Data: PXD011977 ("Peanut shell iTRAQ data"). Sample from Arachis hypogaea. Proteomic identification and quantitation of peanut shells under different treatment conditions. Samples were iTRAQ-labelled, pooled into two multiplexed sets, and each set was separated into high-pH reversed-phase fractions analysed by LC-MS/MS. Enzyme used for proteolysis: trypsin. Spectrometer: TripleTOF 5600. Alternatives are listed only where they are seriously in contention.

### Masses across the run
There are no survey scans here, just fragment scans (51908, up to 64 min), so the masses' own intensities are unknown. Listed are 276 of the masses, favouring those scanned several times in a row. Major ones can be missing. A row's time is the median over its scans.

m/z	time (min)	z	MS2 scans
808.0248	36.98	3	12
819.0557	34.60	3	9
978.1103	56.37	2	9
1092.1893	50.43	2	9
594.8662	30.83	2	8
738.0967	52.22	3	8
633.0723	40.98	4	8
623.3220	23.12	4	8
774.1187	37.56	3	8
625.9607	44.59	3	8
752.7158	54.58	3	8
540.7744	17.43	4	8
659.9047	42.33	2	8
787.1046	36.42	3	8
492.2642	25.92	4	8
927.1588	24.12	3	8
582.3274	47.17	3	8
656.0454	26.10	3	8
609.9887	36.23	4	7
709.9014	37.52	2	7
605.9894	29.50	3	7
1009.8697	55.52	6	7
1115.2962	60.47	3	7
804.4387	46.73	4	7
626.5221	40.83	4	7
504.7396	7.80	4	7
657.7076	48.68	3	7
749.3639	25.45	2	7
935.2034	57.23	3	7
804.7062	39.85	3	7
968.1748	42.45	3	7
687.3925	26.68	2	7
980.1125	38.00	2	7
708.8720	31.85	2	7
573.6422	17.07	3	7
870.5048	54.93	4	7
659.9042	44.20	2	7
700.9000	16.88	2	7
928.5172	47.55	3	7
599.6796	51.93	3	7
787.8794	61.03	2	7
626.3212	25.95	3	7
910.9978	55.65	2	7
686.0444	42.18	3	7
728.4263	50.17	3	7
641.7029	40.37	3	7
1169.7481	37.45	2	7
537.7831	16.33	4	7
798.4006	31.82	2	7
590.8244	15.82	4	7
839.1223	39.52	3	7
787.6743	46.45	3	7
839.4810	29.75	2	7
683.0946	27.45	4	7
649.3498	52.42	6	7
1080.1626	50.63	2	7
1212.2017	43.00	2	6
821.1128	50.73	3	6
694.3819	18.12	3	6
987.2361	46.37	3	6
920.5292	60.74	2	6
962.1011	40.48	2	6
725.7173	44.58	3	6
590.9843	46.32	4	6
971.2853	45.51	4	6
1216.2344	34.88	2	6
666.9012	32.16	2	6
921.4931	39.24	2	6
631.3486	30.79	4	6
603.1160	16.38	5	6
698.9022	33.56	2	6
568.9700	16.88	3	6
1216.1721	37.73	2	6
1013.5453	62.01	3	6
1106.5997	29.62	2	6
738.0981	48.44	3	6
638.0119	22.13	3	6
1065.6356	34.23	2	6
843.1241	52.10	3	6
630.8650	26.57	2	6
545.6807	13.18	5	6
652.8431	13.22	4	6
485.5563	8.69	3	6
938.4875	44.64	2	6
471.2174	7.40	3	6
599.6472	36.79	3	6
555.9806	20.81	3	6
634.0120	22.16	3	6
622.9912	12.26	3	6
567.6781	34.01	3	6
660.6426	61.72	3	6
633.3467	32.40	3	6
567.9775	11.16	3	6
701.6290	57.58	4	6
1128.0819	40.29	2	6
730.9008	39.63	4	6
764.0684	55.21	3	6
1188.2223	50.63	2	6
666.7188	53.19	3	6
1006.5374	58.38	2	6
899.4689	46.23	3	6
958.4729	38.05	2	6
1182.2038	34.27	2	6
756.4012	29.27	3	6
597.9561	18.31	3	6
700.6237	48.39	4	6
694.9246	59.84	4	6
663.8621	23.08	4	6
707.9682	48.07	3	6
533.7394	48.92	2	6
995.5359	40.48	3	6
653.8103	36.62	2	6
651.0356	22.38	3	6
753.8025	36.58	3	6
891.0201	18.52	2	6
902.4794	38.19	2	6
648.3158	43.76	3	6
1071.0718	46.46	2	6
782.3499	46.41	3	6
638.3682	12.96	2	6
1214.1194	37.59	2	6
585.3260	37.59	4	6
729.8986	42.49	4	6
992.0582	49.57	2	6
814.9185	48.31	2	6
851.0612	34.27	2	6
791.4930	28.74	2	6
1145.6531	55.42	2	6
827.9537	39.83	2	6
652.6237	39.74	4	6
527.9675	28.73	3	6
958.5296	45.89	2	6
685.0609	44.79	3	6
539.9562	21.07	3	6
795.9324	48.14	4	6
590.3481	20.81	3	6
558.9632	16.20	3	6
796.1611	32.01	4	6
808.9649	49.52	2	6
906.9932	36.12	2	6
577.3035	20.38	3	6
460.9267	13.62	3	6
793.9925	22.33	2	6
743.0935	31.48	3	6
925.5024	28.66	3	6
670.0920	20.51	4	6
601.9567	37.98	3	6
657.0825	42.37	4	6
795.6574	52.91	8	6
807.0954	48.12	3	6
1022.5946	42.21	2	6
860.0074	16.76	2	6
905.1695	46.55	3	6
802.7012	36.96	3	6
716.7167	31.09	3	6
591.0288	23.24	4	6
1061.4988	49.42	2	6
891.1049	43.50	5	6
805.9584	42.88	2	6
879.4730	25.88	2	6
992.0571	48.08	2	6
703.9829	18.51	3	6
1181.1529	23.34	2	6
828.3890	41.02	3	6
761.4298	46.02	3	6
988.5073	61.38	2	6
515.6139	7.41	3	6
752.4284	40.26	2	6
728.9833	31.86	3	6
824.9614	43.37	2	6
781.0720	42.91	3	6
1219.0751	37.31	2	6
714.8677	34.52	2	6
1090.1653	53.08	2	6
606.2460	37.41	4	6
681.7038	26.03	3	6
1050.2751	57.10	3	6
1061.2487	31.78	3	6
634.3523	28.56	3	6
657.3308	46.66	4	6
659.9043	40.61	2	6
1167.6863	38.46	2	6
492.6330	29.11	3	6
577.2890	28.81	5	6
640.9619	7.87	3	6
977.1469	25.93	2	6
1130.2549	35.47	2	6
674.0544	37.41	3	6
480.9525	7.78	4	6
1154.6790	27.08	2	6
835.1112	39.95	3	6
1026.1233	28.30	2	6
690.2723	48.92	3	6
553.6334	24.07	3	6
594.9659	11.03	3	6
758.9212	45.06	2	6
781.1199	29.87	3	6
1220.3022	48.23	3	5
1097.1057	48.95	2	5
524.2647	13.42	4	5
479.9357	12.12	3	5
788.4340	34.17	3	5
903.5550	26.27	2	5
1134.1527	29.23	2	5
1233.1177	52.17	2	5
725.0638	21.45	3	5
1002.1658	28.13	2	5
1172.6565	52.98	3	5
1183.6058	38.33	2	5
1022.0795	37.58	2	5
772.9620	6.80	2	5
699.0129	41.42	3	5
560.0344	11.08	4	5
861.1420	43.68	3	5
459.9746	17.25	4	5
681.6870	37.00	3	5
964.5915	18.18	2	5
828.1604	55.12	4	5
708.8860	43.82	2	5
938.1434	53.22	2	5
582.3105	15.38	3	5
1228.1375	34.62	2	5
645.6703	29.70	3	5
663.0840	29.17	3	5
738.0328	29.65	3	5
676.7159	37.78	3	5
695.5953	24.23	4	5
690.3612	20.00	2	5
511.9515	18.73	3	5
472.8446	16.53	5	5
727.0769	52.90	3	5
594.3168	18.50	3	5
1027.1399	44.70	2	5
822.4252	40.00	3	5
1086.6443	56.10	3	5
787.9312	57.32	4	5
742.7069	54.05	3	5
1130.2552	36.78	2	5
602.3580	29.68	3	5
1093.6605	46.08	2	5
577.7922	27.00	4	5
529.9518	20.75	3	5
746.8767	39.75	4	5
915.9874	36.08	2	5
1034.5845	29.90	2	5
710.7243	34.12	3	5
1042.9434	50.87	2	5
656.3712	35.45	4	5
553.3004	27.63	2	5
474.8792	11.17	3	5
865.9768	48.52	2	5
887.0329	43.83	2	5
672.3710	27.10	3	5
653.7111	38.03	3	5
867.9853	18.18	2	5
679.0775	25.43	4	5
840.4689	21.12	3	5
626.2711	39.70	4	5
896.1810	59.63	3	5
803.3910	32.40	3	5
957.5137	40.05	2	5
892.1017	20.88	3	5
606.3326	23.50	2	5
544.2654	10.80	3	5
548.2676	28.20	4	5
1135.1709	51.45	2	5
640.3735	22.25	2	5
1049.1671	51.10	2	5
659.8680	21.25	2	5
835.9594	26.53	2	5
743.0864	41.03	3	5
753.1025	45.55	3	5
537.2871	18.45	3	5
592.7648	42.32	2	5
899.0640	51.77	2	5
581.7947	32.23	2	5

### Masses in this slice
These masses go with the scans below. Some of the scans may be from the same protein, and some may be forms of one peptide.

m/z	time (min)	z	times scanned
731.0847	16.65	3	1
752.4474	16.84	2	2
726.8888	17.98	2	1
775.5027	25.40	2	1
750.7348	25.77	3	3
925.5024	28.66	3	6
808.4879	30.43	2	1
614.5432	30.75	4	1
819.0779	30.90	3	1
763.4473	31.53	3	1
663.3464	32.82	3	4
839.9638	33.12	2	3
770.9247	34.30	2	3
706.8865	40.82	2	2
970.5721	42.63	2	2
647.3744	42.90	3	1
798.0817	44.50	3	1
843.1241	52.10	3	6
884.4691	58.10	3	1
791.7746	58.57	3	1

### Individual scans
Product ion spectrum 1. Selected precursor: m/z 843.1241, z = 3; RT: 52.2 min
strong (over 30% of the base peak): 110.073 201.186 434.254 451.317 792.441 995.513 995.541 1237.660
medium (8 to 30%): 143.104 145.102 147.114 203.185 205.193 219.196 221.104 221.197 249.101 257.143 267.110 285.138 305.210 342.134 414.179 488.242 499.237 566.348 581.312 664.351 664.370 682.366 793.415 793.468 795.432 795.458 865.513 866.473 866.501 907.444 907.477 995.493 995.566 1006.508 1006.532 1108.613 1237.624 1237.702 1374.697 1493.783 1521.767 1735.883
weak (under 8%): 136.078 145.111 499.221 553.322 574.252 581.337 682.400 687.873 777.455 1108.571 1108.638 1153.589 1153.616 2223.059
Ion assignments: 110.073: imm H | 267.110: int. EH | 305.210: intact tag | 414.179: int. EHF | 434.254: b1+ | 451.317: y1+ | 553.322: a2+ | 566.348: y2+ | 664.370: b3-H2O+ | 682.366: b3+ | 687.873: b9++ | 777.455: b4-H2O+ | 792.441: y4+ | 795.458: b4+ | 866.501: b5+ | 907.477: y5+ | 995.541: b6+ | 1006.532: y6+ | 1108.613: b7+ | 1153.616: y7+ | 1237.660: b8+ | 1374.697: b9+ | 1521.767: b10+ | 1735.883: b12+
Peptide: (itraq8)-EFTLAEIEHFVDPEDK(itraq8) - secure, 99%

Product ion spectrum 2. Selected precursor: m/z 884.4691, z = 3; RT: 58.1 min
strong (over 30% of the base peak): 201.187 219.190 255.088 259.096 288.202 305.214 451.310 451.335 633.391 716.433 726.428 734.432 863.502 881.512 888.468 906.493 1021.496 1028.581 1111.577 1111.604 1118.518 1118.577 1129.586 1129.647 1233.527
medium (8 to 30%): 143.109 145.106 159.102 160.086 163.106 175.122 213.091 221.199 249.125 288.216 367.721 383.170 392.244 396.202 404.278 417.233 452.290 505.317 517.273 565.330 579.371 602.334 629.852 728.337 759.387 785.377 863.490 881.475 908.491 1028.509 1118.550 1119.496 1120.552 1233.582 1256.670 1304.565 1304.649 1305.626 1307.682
Ion assignments: 288.202: y2+ | 305.214: intact tag | 392.244: b1+ | 517.273: y4+ | 633.391: b3+ | 716.433: b4-H2O+ | 734.432: b4+ | 759.387: y6+ | 863.490: b5-H2O+ | 881.512: b5+ | 888.468: y7-H2O+ | 1021.496: y8+ | 1028.581: b6+ | 1111.604: b7-H2O+ | 1118.550: y9+ | 1233.582: y10+
Peptide: (itraq8)-SIQTFFTFAADPDFLENDIR - secure, 99%

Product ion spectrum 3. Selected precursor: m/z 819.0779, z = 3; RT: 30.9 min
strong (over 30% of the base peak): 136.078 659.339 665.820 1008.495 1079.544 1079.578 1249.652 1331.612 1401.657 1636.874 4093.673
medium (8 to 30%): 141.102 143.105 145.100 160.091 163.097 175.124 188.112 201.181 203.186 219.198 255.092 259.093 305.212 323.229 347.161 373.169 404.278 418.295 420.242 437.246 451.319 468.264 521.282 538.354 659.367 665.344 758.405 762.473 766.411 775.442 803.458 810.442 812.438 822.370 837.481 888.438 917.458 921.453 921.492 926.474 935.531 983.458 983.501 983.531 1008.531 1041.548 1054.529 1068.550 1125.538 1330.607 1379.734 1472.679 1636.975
Ion assignments: 136.078: imm Y | 305.212: intact tag | 437.246: y3+ | 665.820: b8++ | 812.438: y6+ | 822.370: b12++ | 888.438: b5-NH3+ | 926.474: y7+ | 983.501: y8+ | 1054.529: y9+ | 1330.607: b8+ | 1401.657: b9+ | 1472.679: b10+
Peptide: (itraq8)-EREEGYFDAAGNFVEYVR - probable, 90%

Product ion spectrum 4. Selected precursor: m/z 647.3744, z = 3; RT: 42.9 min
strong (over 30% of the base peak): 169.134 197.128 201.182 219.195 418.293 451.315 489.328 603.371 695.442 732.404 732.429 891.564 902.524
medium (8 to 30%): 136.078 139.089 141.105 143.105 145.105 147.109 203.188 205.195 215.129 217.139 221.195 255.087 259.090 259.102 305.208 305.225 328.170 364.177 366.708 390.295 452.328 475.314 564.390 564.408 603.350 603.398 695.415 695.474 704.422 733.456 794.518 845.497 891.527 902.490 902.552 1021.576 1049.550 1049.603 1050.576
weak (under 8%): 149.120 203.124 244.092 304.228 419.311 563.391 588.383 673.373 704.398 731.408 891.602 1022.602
Ion assignments: 169.134: int. PV-CO | 197.128: int. PV | 244.092: int. NE | 328.170: int. PVM | 390.295: a1+ | 418.293: b1+ | 451.315: y1+ | 489.328: b2+ | 564.408: y2+ | 603.371: b3+ | 695.442: y3+ | 704.422: a4+ | 732.429: b4+ | 794.518: y4+ | 845.497: b5+ | 891.564: y5+ | 902.524: b6+ | 1049.603: b7+
Peptide: (itraq8)-LANEIGFPVMIK(itraq8) - secure, 99%

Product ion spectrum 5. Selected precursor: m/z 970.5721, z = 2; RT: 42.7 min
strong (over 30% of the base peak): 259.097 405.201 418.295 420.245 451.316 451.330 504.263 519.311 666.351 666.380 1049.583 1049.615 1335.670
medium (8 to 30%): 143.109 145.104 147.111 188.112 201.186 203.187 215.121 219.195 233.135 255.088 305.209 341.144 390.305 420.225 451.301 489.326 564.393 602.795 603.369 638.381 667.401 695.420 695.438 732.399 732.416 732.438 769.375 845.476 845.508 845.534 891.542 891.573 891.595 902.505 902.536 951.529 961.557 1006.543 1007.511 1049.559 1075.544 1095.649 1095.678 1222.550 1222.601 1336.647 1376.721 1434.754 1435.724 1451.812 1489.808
Same neutral mass as scan 4, in a different charge state and at about the same time. The peaks in common include that scan's b3+, b4+, b5+, b6+, b7+, y1+, y3+ and y5+.
Ion assignments: 305.209: intact tag | 390.305: a1+ | 418.295: b1+ | 451.316: y1+ | 489.326: b2+ | 564.393: y2+ | 603.369: b3+ | 695.438: y3+ | 732.416: b4+ | 845.508: b5+ | 891.573: y5+ | 902.536: b6+ | 961.557: parent-H2O++ | 1049.583: b7+ | 1095.649: y7+ | 1376.721: b10+ | 1451.812: y10+ | 1489.808: b11+
Peptide: (itraq8)-LANEIGFPVMIK(itraq8) - secure, 99%

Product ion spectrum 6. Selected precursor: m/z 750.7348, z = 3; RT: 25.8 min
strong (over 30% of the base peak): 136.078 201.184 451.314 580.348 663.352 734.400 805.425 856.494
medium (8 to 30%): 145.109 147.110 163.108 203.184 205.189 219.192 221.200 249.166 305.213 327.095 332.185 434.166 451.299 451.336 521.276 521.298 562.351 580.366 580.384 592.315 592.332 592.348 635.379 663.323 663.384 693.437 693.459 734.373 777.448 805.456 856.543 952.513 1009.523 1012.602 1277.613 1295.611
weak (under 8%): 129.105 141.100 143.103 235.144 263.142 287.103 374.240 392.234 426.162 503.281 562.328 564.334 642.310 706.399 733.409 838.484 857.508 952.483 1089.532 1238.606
Ion assignments: 136.078: imm Y | 305.213: intact tag | 434.166: int. FGND | 451.314: y1+ | 503.281: b2-H2O+ | 562.351: y2-H2O+ | 564.334: a3+ | 580.366: y2+ | 592.332: b3+ | 663.352: b4+ | 693.437: y3+ | 706.399: a5+ | 734.400: b5+ | 805.425: b6+ | 838.484: y4-H2O+ | 856.494: y4+ | 952.513: b7+ | 1009.523: b8+ | 1012.602: y6+ | 1238.606: b10+ | 1277.613: b11-H2O+ | 1295.611: b11+
Peptide: (itraq8)-SEAAAAFGNDGVYLEK(itraq8) - secure, 99%

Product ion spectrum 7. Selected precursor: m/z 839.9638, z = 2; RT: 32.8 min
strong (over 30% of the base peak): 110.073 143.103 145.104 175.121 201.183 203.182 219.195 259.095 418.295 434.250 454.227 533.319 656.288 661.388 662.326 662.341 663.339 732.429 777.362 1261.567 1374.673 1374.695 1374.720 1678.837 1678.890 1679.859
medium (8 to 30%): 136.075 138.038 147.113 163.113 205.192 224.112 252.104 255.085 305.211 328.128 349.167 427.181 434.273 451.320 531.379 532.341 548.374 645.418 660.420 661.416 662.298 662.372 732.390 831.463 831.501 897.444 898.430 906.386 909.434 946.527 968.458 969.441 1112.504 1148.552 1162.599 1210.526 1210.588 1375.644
Ion assignments: 175.121: y1+ | 305.211: intact tag | 418.295: b1+ | 531.379: b2+ | 660.420: b3+ | 662.326: y5+ | 906.386: y7+ | 1678.890: parent+
Peptide: (itraq8)-LIEIEN(deam)NIMER - favoured, 80%

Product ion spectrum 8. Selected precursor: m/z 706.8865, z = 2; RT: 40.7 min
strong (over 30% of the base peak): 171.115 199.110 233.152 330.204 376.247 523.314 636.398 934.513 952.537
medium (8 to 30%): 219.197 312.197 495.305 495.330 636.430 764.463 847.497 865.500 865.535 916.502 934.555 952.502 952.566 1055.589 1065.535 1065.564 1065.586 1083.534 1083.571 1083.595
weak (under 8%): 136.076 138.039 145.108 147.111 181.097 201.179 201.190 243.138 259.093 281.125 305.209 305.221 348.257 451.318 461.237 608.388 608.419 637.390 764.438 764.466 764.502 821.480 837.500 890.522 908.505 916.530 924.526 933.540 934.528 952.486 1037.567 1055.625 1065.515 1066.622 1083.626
Ion assignments: 233.152: y2+ | 305.209: intact tag | 330.204: y3+ | 348.257: a1+ | 376.247: b1+ | 461.237: y4+ | 495.330: a2+ | 523.314: b2+ | 636.398: b3+ | 764.463: b5+ | 847.497: b6-H2O+ | 865.500: b6+ | 934.528: b7-H2O+ | 952.537: b7+ | 1065.564: b8-H2O+ | 1083.571: b8+
Peptide: (itraq8)-AFIAGTSMPTL - secure, 99%

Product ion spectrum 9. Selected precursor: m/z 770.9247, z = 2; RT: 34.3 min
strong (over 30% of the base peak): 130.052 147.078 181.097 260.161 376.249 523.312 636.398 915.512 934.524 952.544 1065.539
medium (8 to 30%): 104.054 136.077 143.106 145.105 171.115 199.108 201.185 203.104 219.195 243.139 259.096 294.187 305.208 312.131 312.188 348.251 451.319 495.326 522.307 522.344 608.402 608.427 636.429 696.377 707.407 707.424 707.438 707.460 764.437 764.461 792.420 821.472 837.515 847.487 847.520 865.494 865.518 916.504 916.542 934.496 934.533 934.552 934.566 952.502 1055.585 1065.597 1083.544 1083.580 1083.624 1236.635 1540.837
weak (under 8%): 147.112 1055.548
Against scan 8, the neutral mass is about 128.08 Da heavier. The peaks in common include scan 8's b1+, b2+, b3+, b5+, b6+, b7+ and b8+.
Ion assignments: 104.054: imm M | 130.052: y1-NH3+ | 147.078: y1+ | 181.097: int. PT-H2O | 199.108: int. PT | 260.161: y2+ | 348.251: a1+ | 376.249: b1+ | 495.326: a2+ | 523.312: b2+ | 608.402: a3+ | 636.398: b3+ | 707.438: b4+ | 764.461: b5+ | 837.515: a6+ | 847.487: b6-H2O+ | 865.518: b6+ | 934.533: b7-H2O+ | 952.544: b7+ | 1055.585: a8+ | 1083.580: b8+ | 1540.837: parent+
Peptide: (itraq8)-AFIAGTSMPTLQ - secure, 99%

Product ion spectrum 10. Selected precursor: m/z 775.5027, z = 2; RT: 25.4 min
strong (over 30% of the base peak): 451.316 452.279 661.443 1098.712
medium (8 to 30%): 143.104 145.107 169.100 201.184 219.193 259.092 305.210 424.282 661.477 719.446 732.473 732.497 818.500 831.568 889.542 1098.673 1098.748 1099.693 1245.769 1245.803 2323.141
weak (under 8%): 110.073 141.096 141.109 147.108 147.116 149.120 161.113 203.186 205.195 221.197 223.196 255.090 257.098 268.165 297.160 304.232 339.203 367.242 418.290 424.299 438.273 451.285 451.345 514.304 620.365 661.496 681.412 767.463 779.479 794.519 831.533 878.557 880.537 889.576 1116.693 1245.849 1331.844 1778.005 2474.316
Ion assignments: 268.165: int. PAV | 305.210: intact tag | 424.282: a1+ | 451.316: y1+ | 452.279: b1+ | 620.365: b3+ | 661.443: y3+ | 719.446: b4+ | 732.497: y4+ | 818.500: b5+ | 831.568: y5+ | 889.542: b6+ | 1098.712: y8+ | 1099.693: b8+
Peptide: (itraq8)-FPAVVAPIK(itraq8) - secure, 99%

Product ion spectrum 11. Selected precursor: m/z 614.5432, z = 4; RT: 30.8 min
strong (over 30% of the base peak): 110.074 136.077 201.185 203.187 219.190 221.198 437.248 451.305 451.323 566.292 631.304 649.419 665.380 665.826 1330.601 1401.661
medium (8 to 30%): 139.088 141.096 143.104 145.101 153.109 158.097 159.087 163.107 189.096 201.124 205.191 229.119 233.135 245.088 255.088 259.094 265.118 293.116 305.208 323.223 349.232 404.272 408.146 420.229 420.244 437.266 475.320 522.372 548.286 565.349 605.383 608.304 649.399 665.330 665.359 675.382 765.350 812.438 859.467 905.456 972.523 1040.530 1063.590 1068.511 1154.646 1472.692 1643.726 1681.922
The same neutral mass as scan 3, at another charge and at about the same time. Shared peaks include that scan's b8+, b8++, b9+, b10+, y3+ and y6+.
Ion assignments: 136.077: imm Y | 420.229: y3-NH3+ | 437.248: y3+ | 548.286: y4-H2O+ | 566.292: y4+ | 608.304: b7++ | 665.359: y5+ | 665.826: b8++ | 765.350: b11++ | 812.438: y6+ | 905.456: b5+ | 1040.530: a6+ | 1068.511: b6+ | 1330.601: b8+ | 1401.661: b9+ | 1472.692: b10+
Peptide: (itraq8)-EREEGYFDAAGNFVEYVR - secure, 99%

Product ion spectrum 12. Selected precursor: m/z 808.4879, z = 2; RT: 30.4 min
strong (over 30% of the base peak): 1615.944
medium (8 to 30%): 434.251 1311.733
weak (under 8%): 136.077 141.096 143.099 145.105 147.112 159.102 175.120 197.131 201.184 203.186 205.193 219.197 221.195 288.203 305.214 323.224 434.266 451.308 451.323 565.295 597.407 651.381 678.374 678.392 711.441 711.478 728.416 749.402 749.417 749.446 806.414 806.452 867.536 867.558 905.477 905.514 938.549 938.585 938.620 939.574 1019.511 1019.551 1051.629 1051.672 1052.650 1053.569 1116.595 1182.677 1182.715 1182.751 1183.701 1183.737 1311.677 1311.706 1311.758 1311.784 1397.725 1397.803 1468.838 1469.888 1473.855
Ion assignments: 175.120: y1+ | 288.203: y2+ | 305.214: intact tag | 434.251: b1+ | 434.266: y8++ | 565.295: b2+ | 597.407: y5+ | 678.374: b3+ | 711.441: y6+ | 749.417: b4+ | 806.452: b5+ | 867.536: y8+ | 905.514: b6+ | 938.585: y9+ | 1019.551: b7+ | 1051.672: y10+ | 1116.595: b8+ | 1182.715: y11+ | 1311.733: b10-NH3+ | 1615.944: parent+
Peptide: (itraq8)-EMLAGVNPVIIR - secure, 99%

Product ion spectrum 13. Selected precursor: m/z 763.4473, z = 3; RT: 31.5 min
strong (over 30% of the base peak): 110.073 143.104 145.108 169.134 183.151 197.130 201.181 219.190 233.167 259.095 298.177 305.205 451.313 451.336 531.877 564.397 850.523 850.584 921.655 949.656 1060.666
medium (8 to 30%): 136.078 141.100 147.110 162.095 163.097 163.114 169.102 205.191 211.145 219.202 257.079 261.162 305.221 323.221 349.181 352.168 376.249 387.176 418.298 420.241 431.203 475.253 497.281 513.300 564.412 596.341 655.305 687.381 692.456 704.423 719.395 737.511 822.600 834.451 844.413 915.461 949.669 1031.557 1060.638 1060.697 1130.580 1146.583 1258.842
Ion assignments: 233.167: a2+ | 261.162: b2+ | 451.313: y1+ | 564.397: y2+ | 692.456: y3+ | 844.413: b9-H2O+ | 850.523: y5+ | 915.461: b10-H2O+ | 1060.666: y7+
Peptide: FIAGTVADSAPVVPISAQLK(itraq8) - probable, 90%

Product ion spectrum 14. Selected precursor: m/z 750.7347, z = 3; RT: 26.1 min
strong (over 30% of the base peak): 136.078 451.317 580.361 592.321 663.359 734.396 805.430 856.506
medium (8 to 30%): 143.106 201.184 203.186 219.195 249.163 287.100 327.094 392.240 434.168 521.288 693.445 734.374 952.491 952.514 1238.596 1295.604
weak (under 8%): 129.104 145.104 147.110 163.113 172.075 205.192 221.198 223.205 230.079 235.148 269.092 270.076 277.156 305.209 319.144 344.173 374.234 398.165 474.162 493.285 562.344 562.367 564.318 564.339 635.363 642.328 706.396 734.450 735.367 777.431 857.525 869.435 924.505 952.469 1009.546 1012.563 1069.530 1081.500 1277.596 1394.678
The same precursor as scan 6 and at about the same time. Shared peaks include that scan's b6+, b7+, b10+, b11+, y1+, y2+, y3+ and y4+.
Ion assignments: 136.078: imm Y | 277.156: int. YL | 287.100: int. GND | 305.209: intact tag | 392.240: b1+ | 434.168: int. FGND | 451.317: y1+ | 493.285: a2+ | 521.288: b2+ | 562.344: y2-H2O+ | 564.318: y7++ | 564.339: a3+ | 580.361: y2+ | 592.321: b3+ | 635.363: a4+ | 663.359: b4+ | 693.445: y3+ | 734.396: b5+ | 805.430: b6+ | 856.506: y4+ | 924.505: a7+ | 952.514: b7+ | 1238.596: b10+ | 1277.596: b11-H2O+ | 1295.604: b11+ | 1394.678: b12+
Peptide: (itraq8)-SEAAAAFGNDGVYLEK(itraq8) - secure, 99%

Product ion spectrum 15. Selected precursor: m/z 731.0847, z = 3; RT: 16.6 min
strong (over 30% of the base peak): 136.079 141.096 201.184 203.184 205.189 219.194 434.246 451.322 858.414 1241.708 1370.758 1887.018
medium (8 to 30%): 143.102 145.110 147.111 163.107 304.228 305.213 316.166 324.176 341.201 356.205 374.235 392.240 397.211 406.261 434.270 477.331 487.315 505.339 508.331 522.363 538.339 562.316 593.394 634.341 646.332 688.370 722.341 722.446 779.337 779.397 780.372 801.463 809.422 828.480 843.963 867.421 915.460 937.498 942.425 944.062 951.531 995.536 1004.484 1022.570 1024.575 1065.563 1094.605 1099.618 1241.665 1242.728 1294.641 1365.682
Ion assignments: 305.213: intact tag | 392.240: b1+ | 397.211: int. PAID | 451.322: y1+ | 477.331: a2+ | 487.315: b2-H2O+ | 522.363: y2+ | 593.394: y3+ | 722.446: y4+ | 828.480: b5-NH3+ | 843.963: y13++ | 1065.563: y7+ | 1241.708: b9+ | 1370.758: b10+
Peptide: (itraq8)-SLPSRPAIDEVEAAK(itraq8) - secure, 99%

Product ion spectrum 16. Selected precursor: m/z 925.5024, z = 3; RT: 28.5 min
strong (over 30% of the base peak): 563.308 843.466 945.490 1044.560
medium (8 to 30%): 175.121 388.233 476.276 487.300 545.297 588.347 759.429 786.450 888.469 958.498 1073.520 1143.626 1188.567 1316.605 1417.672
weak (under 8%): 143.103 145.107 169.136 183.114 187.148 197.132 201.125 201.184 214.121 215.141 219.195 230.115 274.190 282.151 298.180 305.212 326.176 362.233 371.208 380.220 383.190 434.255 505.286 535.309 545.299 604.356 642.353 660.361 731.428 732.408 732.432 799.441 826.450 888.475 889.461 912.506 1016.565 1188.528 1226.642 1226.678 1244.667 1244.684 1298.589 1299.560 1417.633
Ion assignments: no assignments
Peptide: not identified

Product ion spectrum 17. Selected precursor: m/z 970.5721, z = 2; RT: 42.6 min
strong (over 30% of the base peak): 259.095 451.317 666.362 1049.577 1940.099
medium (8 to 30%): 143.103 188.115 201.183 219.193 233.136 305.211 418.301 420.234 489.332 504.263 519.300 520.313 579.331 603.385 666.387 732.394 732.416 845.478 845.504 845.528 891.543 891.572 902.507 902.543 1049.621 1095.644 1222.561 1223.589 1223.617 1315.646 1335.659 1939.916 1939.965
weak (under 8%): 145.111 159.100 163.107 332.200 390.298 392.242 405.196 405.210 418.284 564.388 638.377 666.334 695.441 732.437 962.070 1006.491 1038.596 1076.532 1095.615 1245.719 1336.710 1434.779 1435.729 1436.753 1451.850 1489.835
The same precursor as scan 5 and at about the same time. Recurring here: scan 5's b4+, b5+, b7+, b11+, y1+, y3+, y5+ and y7+.
Ion assignments: 305.211: intact tag | 390.298: a1+ | 418.301: b1+ | 451.317: y1+ | 489.332: b2+ | 603.385: b3+ | 695.441: y3+ | 732.416: b4+ | 845.504: b5+ | 891.572: y5+ | 962.070: parent-NH3++ | 1049.577: b7+ | 1095.644: y7+ | 1245.719: b9+ | 1434.779: y10-NH3+ | 1451.850: y10+ | 1489.835: b11+
Peptide: (itraq8)-LANEIGFPVMIK(itraq8) - secure, 99%

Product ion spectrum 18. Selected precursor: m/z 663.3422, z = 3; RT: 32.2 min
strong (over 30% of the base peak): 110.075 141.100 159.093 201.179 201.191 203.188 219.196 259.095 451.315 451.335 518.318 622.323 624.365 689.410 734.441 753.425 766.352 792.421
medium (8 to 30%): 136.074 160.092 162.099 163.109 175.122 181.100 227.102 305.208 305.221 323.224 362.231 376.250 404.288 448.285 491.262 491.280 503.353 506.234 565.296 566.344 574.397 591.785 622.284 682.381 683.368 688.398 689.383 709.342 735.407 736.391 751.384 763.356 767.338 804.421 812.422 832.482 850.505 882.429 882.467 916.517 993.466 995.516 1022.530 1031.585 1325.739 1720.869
Ion assignments: 175.122: y1+ | 362.231: b1+ | 491.262: y5+ | 491.280: b2+ | 622.323: b3+ | 709.342: y7+ | 735.407: b4+ | 766.352: y8+ | 882.429: b5+ | 993.466: y10+ | 995.516: b6+
Peptide: (itraq8)-GEMLM(ox)LNIGSMSTGAR - secure, 99%

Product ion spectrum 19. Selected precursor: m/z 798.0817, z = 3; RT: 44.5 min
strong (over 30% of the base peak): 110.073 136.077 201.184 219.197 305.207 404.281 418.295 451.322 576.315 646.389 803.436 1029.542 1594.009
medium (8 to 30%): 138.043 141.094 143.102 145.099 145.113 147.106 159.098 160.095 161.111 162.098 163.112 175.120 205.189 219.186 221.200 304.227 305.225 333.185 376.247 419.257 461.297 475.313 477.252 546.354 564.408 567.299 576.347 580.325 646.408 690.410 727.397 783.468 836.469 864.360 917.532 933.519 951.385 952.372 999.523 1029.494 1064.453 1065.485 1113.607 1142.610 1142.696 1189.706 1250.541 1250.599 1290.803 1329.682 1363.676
Ion assignments: 110.073: imm H | 175.120: y1+ | 333.185: y3+ | 418.295: b1+ | 646.408: b3+ | 783.468: b4+ | 864.360: y7+ | 951.385: y8+ | 1029.542: b6+ | 1142.610: b7+ | 1250.541: y10+
Peptide: (itraq8)-IVEHMDLWLSQC(cam)QDTGR - secure, 99%

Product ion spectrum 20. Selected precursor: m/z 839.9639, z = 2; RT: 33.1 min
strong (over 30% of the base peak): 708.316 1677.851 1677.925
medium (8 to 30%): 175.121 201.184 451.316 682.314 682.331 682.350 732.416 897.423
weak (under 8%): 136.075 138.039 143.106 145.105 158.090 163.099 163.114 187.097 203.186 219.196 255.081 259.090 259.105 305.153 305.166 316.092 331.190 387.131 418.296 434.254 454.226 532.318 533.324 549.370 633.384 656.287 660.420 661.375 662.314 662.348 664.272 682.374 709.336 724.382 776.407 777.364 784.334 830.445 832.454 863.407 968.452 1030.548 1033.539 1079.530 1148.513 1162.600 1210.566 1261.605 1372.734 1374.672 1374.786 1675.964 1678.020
Ion assignments: 158.090: y1-NH3+ | 175.121: y1+ | 418.296: b1+ | 660.420: b3+ | 777.364: y6+ | 1148.513: y9+ | 1261.605: y10+
Peptide: (itraq8)-LIEIEN(deam)NIMER - outside chance, 25%; or (itraq8)-LIEIENN(deam)IMER - outside chance, 20%
The doubt is over which residue is modified.

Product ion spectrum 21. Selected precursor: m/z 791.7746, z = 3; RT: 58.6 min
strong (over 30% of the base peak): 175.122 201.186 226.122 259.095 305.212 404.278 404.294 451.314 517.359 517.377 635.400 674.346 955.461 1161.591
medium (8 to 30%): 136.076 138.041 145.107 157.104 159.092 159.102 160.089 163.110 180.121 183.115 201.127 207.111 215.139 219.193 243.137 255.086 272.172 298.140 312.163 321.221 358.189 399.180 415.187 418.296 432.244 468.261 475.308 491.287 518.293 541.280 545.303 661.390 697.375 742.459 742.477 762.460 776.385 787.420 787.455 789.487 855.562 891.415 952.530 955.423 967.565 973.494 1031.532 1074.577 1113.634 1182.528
Ion assignments: 159.092: imm W | 175.122: y1+ | 305.212: intact tag | 404.278: b1+ | 415.187: y3-NH3+ | 517.359: b2+ | 545.303: y4+ | 674.346: y5+ | 742.477: b4+ | 787.420: y6+ | 855.562: b5+ | 967.565: b6-NH3+ | 973.494: y7+ | 1074.577: y8+ | 1113.634: b7+ | 1161.591: y9+
Peptide: (itraq8)-VLPQLEEVSTWLELQER - secure, 99%

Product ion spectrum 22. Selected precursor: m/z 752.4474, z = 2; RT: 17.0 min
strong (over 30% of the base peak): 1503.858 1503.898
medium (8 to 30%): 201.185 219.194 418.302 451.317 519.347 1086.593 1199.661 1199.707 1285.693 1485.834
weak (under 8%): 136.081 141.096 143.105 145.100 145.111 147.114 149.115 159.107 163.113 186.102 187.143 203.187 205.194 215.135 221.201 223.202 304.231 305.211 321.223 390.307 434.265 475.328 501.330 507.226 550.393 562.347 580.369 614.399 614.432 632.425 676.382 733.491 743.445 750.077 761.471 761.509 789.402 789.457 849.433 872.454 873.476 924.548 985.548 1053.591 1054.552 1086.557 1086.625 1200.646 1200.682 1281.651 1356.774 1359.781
Ion assignments: 305.211: intact tag | 390.307: a1+ | 418.302: b1+ | 451.317: y1+ | 501.330: b2-H2O+ | 519.347: b2+ | 562.347: y2-H2O+ | 580.369: y2+ | 632.425: b3+ | 743.445: parent-H2O++ | 761.471: b4+ | 872.454: y4+ | 924.548: b5+ | 985.548: y5+ | 1053.591: b6+ | 1086.593: y6+
Peptide: (itraq8)-ITIEYEK(itraq8) - secure, 99%

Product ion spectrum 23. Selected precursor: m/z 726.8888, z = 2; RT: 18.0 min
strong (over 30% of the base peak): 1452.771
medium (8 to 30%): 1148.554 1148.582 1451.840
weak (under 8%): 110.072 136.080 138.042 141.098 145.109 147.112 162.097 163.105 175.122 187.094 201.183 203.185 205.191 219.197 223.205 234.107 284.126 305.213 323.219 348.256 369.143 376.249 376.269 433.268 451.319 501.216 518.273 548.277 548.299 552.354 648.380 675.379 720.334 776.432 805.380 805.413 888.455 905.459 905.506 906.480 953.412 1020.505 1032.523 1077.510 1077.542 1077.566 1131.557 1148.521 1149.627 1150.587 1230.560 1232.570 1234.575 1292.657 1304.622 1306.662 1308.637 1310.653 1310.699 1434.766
Ion assignments: 175.122: y1+ | 305.213: intact tag | 348.256: a1+ | 376.249: b1+ | 433.268: b2+ | 518.273: y4-NH3+ | 548.299: b3+ | 648.380: y5+ | 776.432: y6+ | 805.413: b5+ | 888.455: y7-NH3+ | 1020.505: y8+ | 1032.523: b7+ | 1077.542: y9+ | 1452.771: parent+
Peptide: (itraq8)-AGDEQLNVFR - secure, 99%

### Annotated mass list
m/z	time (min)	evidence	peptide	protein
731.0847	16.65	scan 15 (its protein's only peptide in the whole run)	(itraq8)-SLPSRPAIDEVEAAK(itraq8)	Disease resistance R13L4/SHOC-2-like LRR domain-containing protein (A0A444WV47) (rests on one peptide)
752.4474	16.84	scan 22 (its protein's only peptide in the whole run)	(itraq8)-ITIEYEK(itraq8)	Bet v I/Major latex protein domain-containing protein (A0A444YDS6) (rests on one peptide)
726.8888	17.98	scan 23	(itraq8)-AGDEQLNVFR	glycine--tRNA ligase (A0A445AMK7)
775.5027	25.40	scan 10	(itraq8)-FPAVVAPIK(itraq8)	glycine--tRNA ligase (A0A445AMK7)
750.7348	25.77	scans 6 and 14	(itraq8)-SEAAAAFGNDGVYLEK(itraq8)	biotin carboxylase (A0A445DVB4)
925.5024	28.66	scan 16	unknown	-
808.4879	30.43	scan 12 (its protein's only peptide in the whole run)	(itraq8)-EMLAGVNPVIIR	Lipoxygenase (A0A445BFL9) (rests on one peptide)
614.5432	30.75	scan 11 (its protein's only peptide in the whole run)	(itraq8)-EREEGYFDAAGNFVEYVR	OCRE domain-containing protein (A0A444WZ41) (rests on one peptide)
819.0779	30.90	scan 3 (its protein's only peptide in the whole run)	(itraq8)-EREEGYFDAAGNFVEYVR	OCRE domain-containing protein (A0A444WZ41) (rests on one peptide)
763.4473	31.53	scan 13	FIAGTVADSAPVVPISAQLK(itraq8)	protein-synthesizing GTPase (A0A445DP66)
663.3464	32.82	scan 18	(itraq8)-GEMLM(ox)LNIGSMSTGAR	protein-synthesizing GTPase (A0A445DP66)
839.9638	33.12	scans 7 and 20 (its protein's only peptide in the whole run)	(itraq8)-LIEIEN(deam)NIMER (uncertain)	Lipoxygenase (A0A445BFL9), if the peptide is right (rests on one peptide)
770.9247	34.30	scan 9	(itraq8)-AFIAGTSMPTLQ	Carboxypeptidase (A0A445EN51)
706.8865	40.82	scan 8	(itraq8)-AFIAGTSMPTL	Carboxypeptidase (A0A445EN51)
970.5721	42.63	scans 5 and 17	(itraq8)-LANEIGFPVMIK(itraq8)	biotin carboxylase (A0A445DVB4)
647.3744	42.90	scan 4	(itraq8)-LANEIGFPVMIK(itraq8)	biotin carboxylase (A0A445DVB4)
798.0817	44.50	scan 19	(itraq8)-IVEHMDLWLSQC(cam)QDTGR	Serine protease (A0A444XVD8)
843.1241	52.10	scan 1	(itraq8)-EFTLAEIEHFVDPEDK(itraq8)	glycine--tRNA ligase (A0A445AMK7)
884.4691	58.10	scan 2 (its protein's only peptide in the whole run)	(itraq8)-SIQTFFTFAADPDFLENDIR	Uncharacterized protein (A0A445CYB3) (rests on one peptide)
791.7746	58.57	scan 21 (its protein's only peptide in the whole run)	(itraq8)-VLPQLEEVSTWLELQER	PABS domain-containing protein (A0A445CF80) (rests on one peptide)

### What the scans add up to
- Scans 1, 10 and 23: 3 peptides of glycine--tRNA ligase (Ahy_B01g051710, A0A445AMK7). These scans cover residues 152-167 and 378-396 of its 682 residues.
- Scans 4, 5, 6, 14 and 17: 2 peptides of biotin carboxylase (Ahy_A03g013369, A0A445DVB4). These scans cover residues 314-325 and 353-368 of its 637 residues.
- Scans 8 and 9: 2 peptides of Carboxypeptidase (Ahy_A01g001402, A0A445EN51). These scans cover residues 450-461 of its 466 residues.
- Scans 13 and 18: 2 peptides of protein-synthesizing GTPase (Ahy_A03g010985, A0A445DP66). These scans cover residues 202-221 and 393-408 of its 466 residues.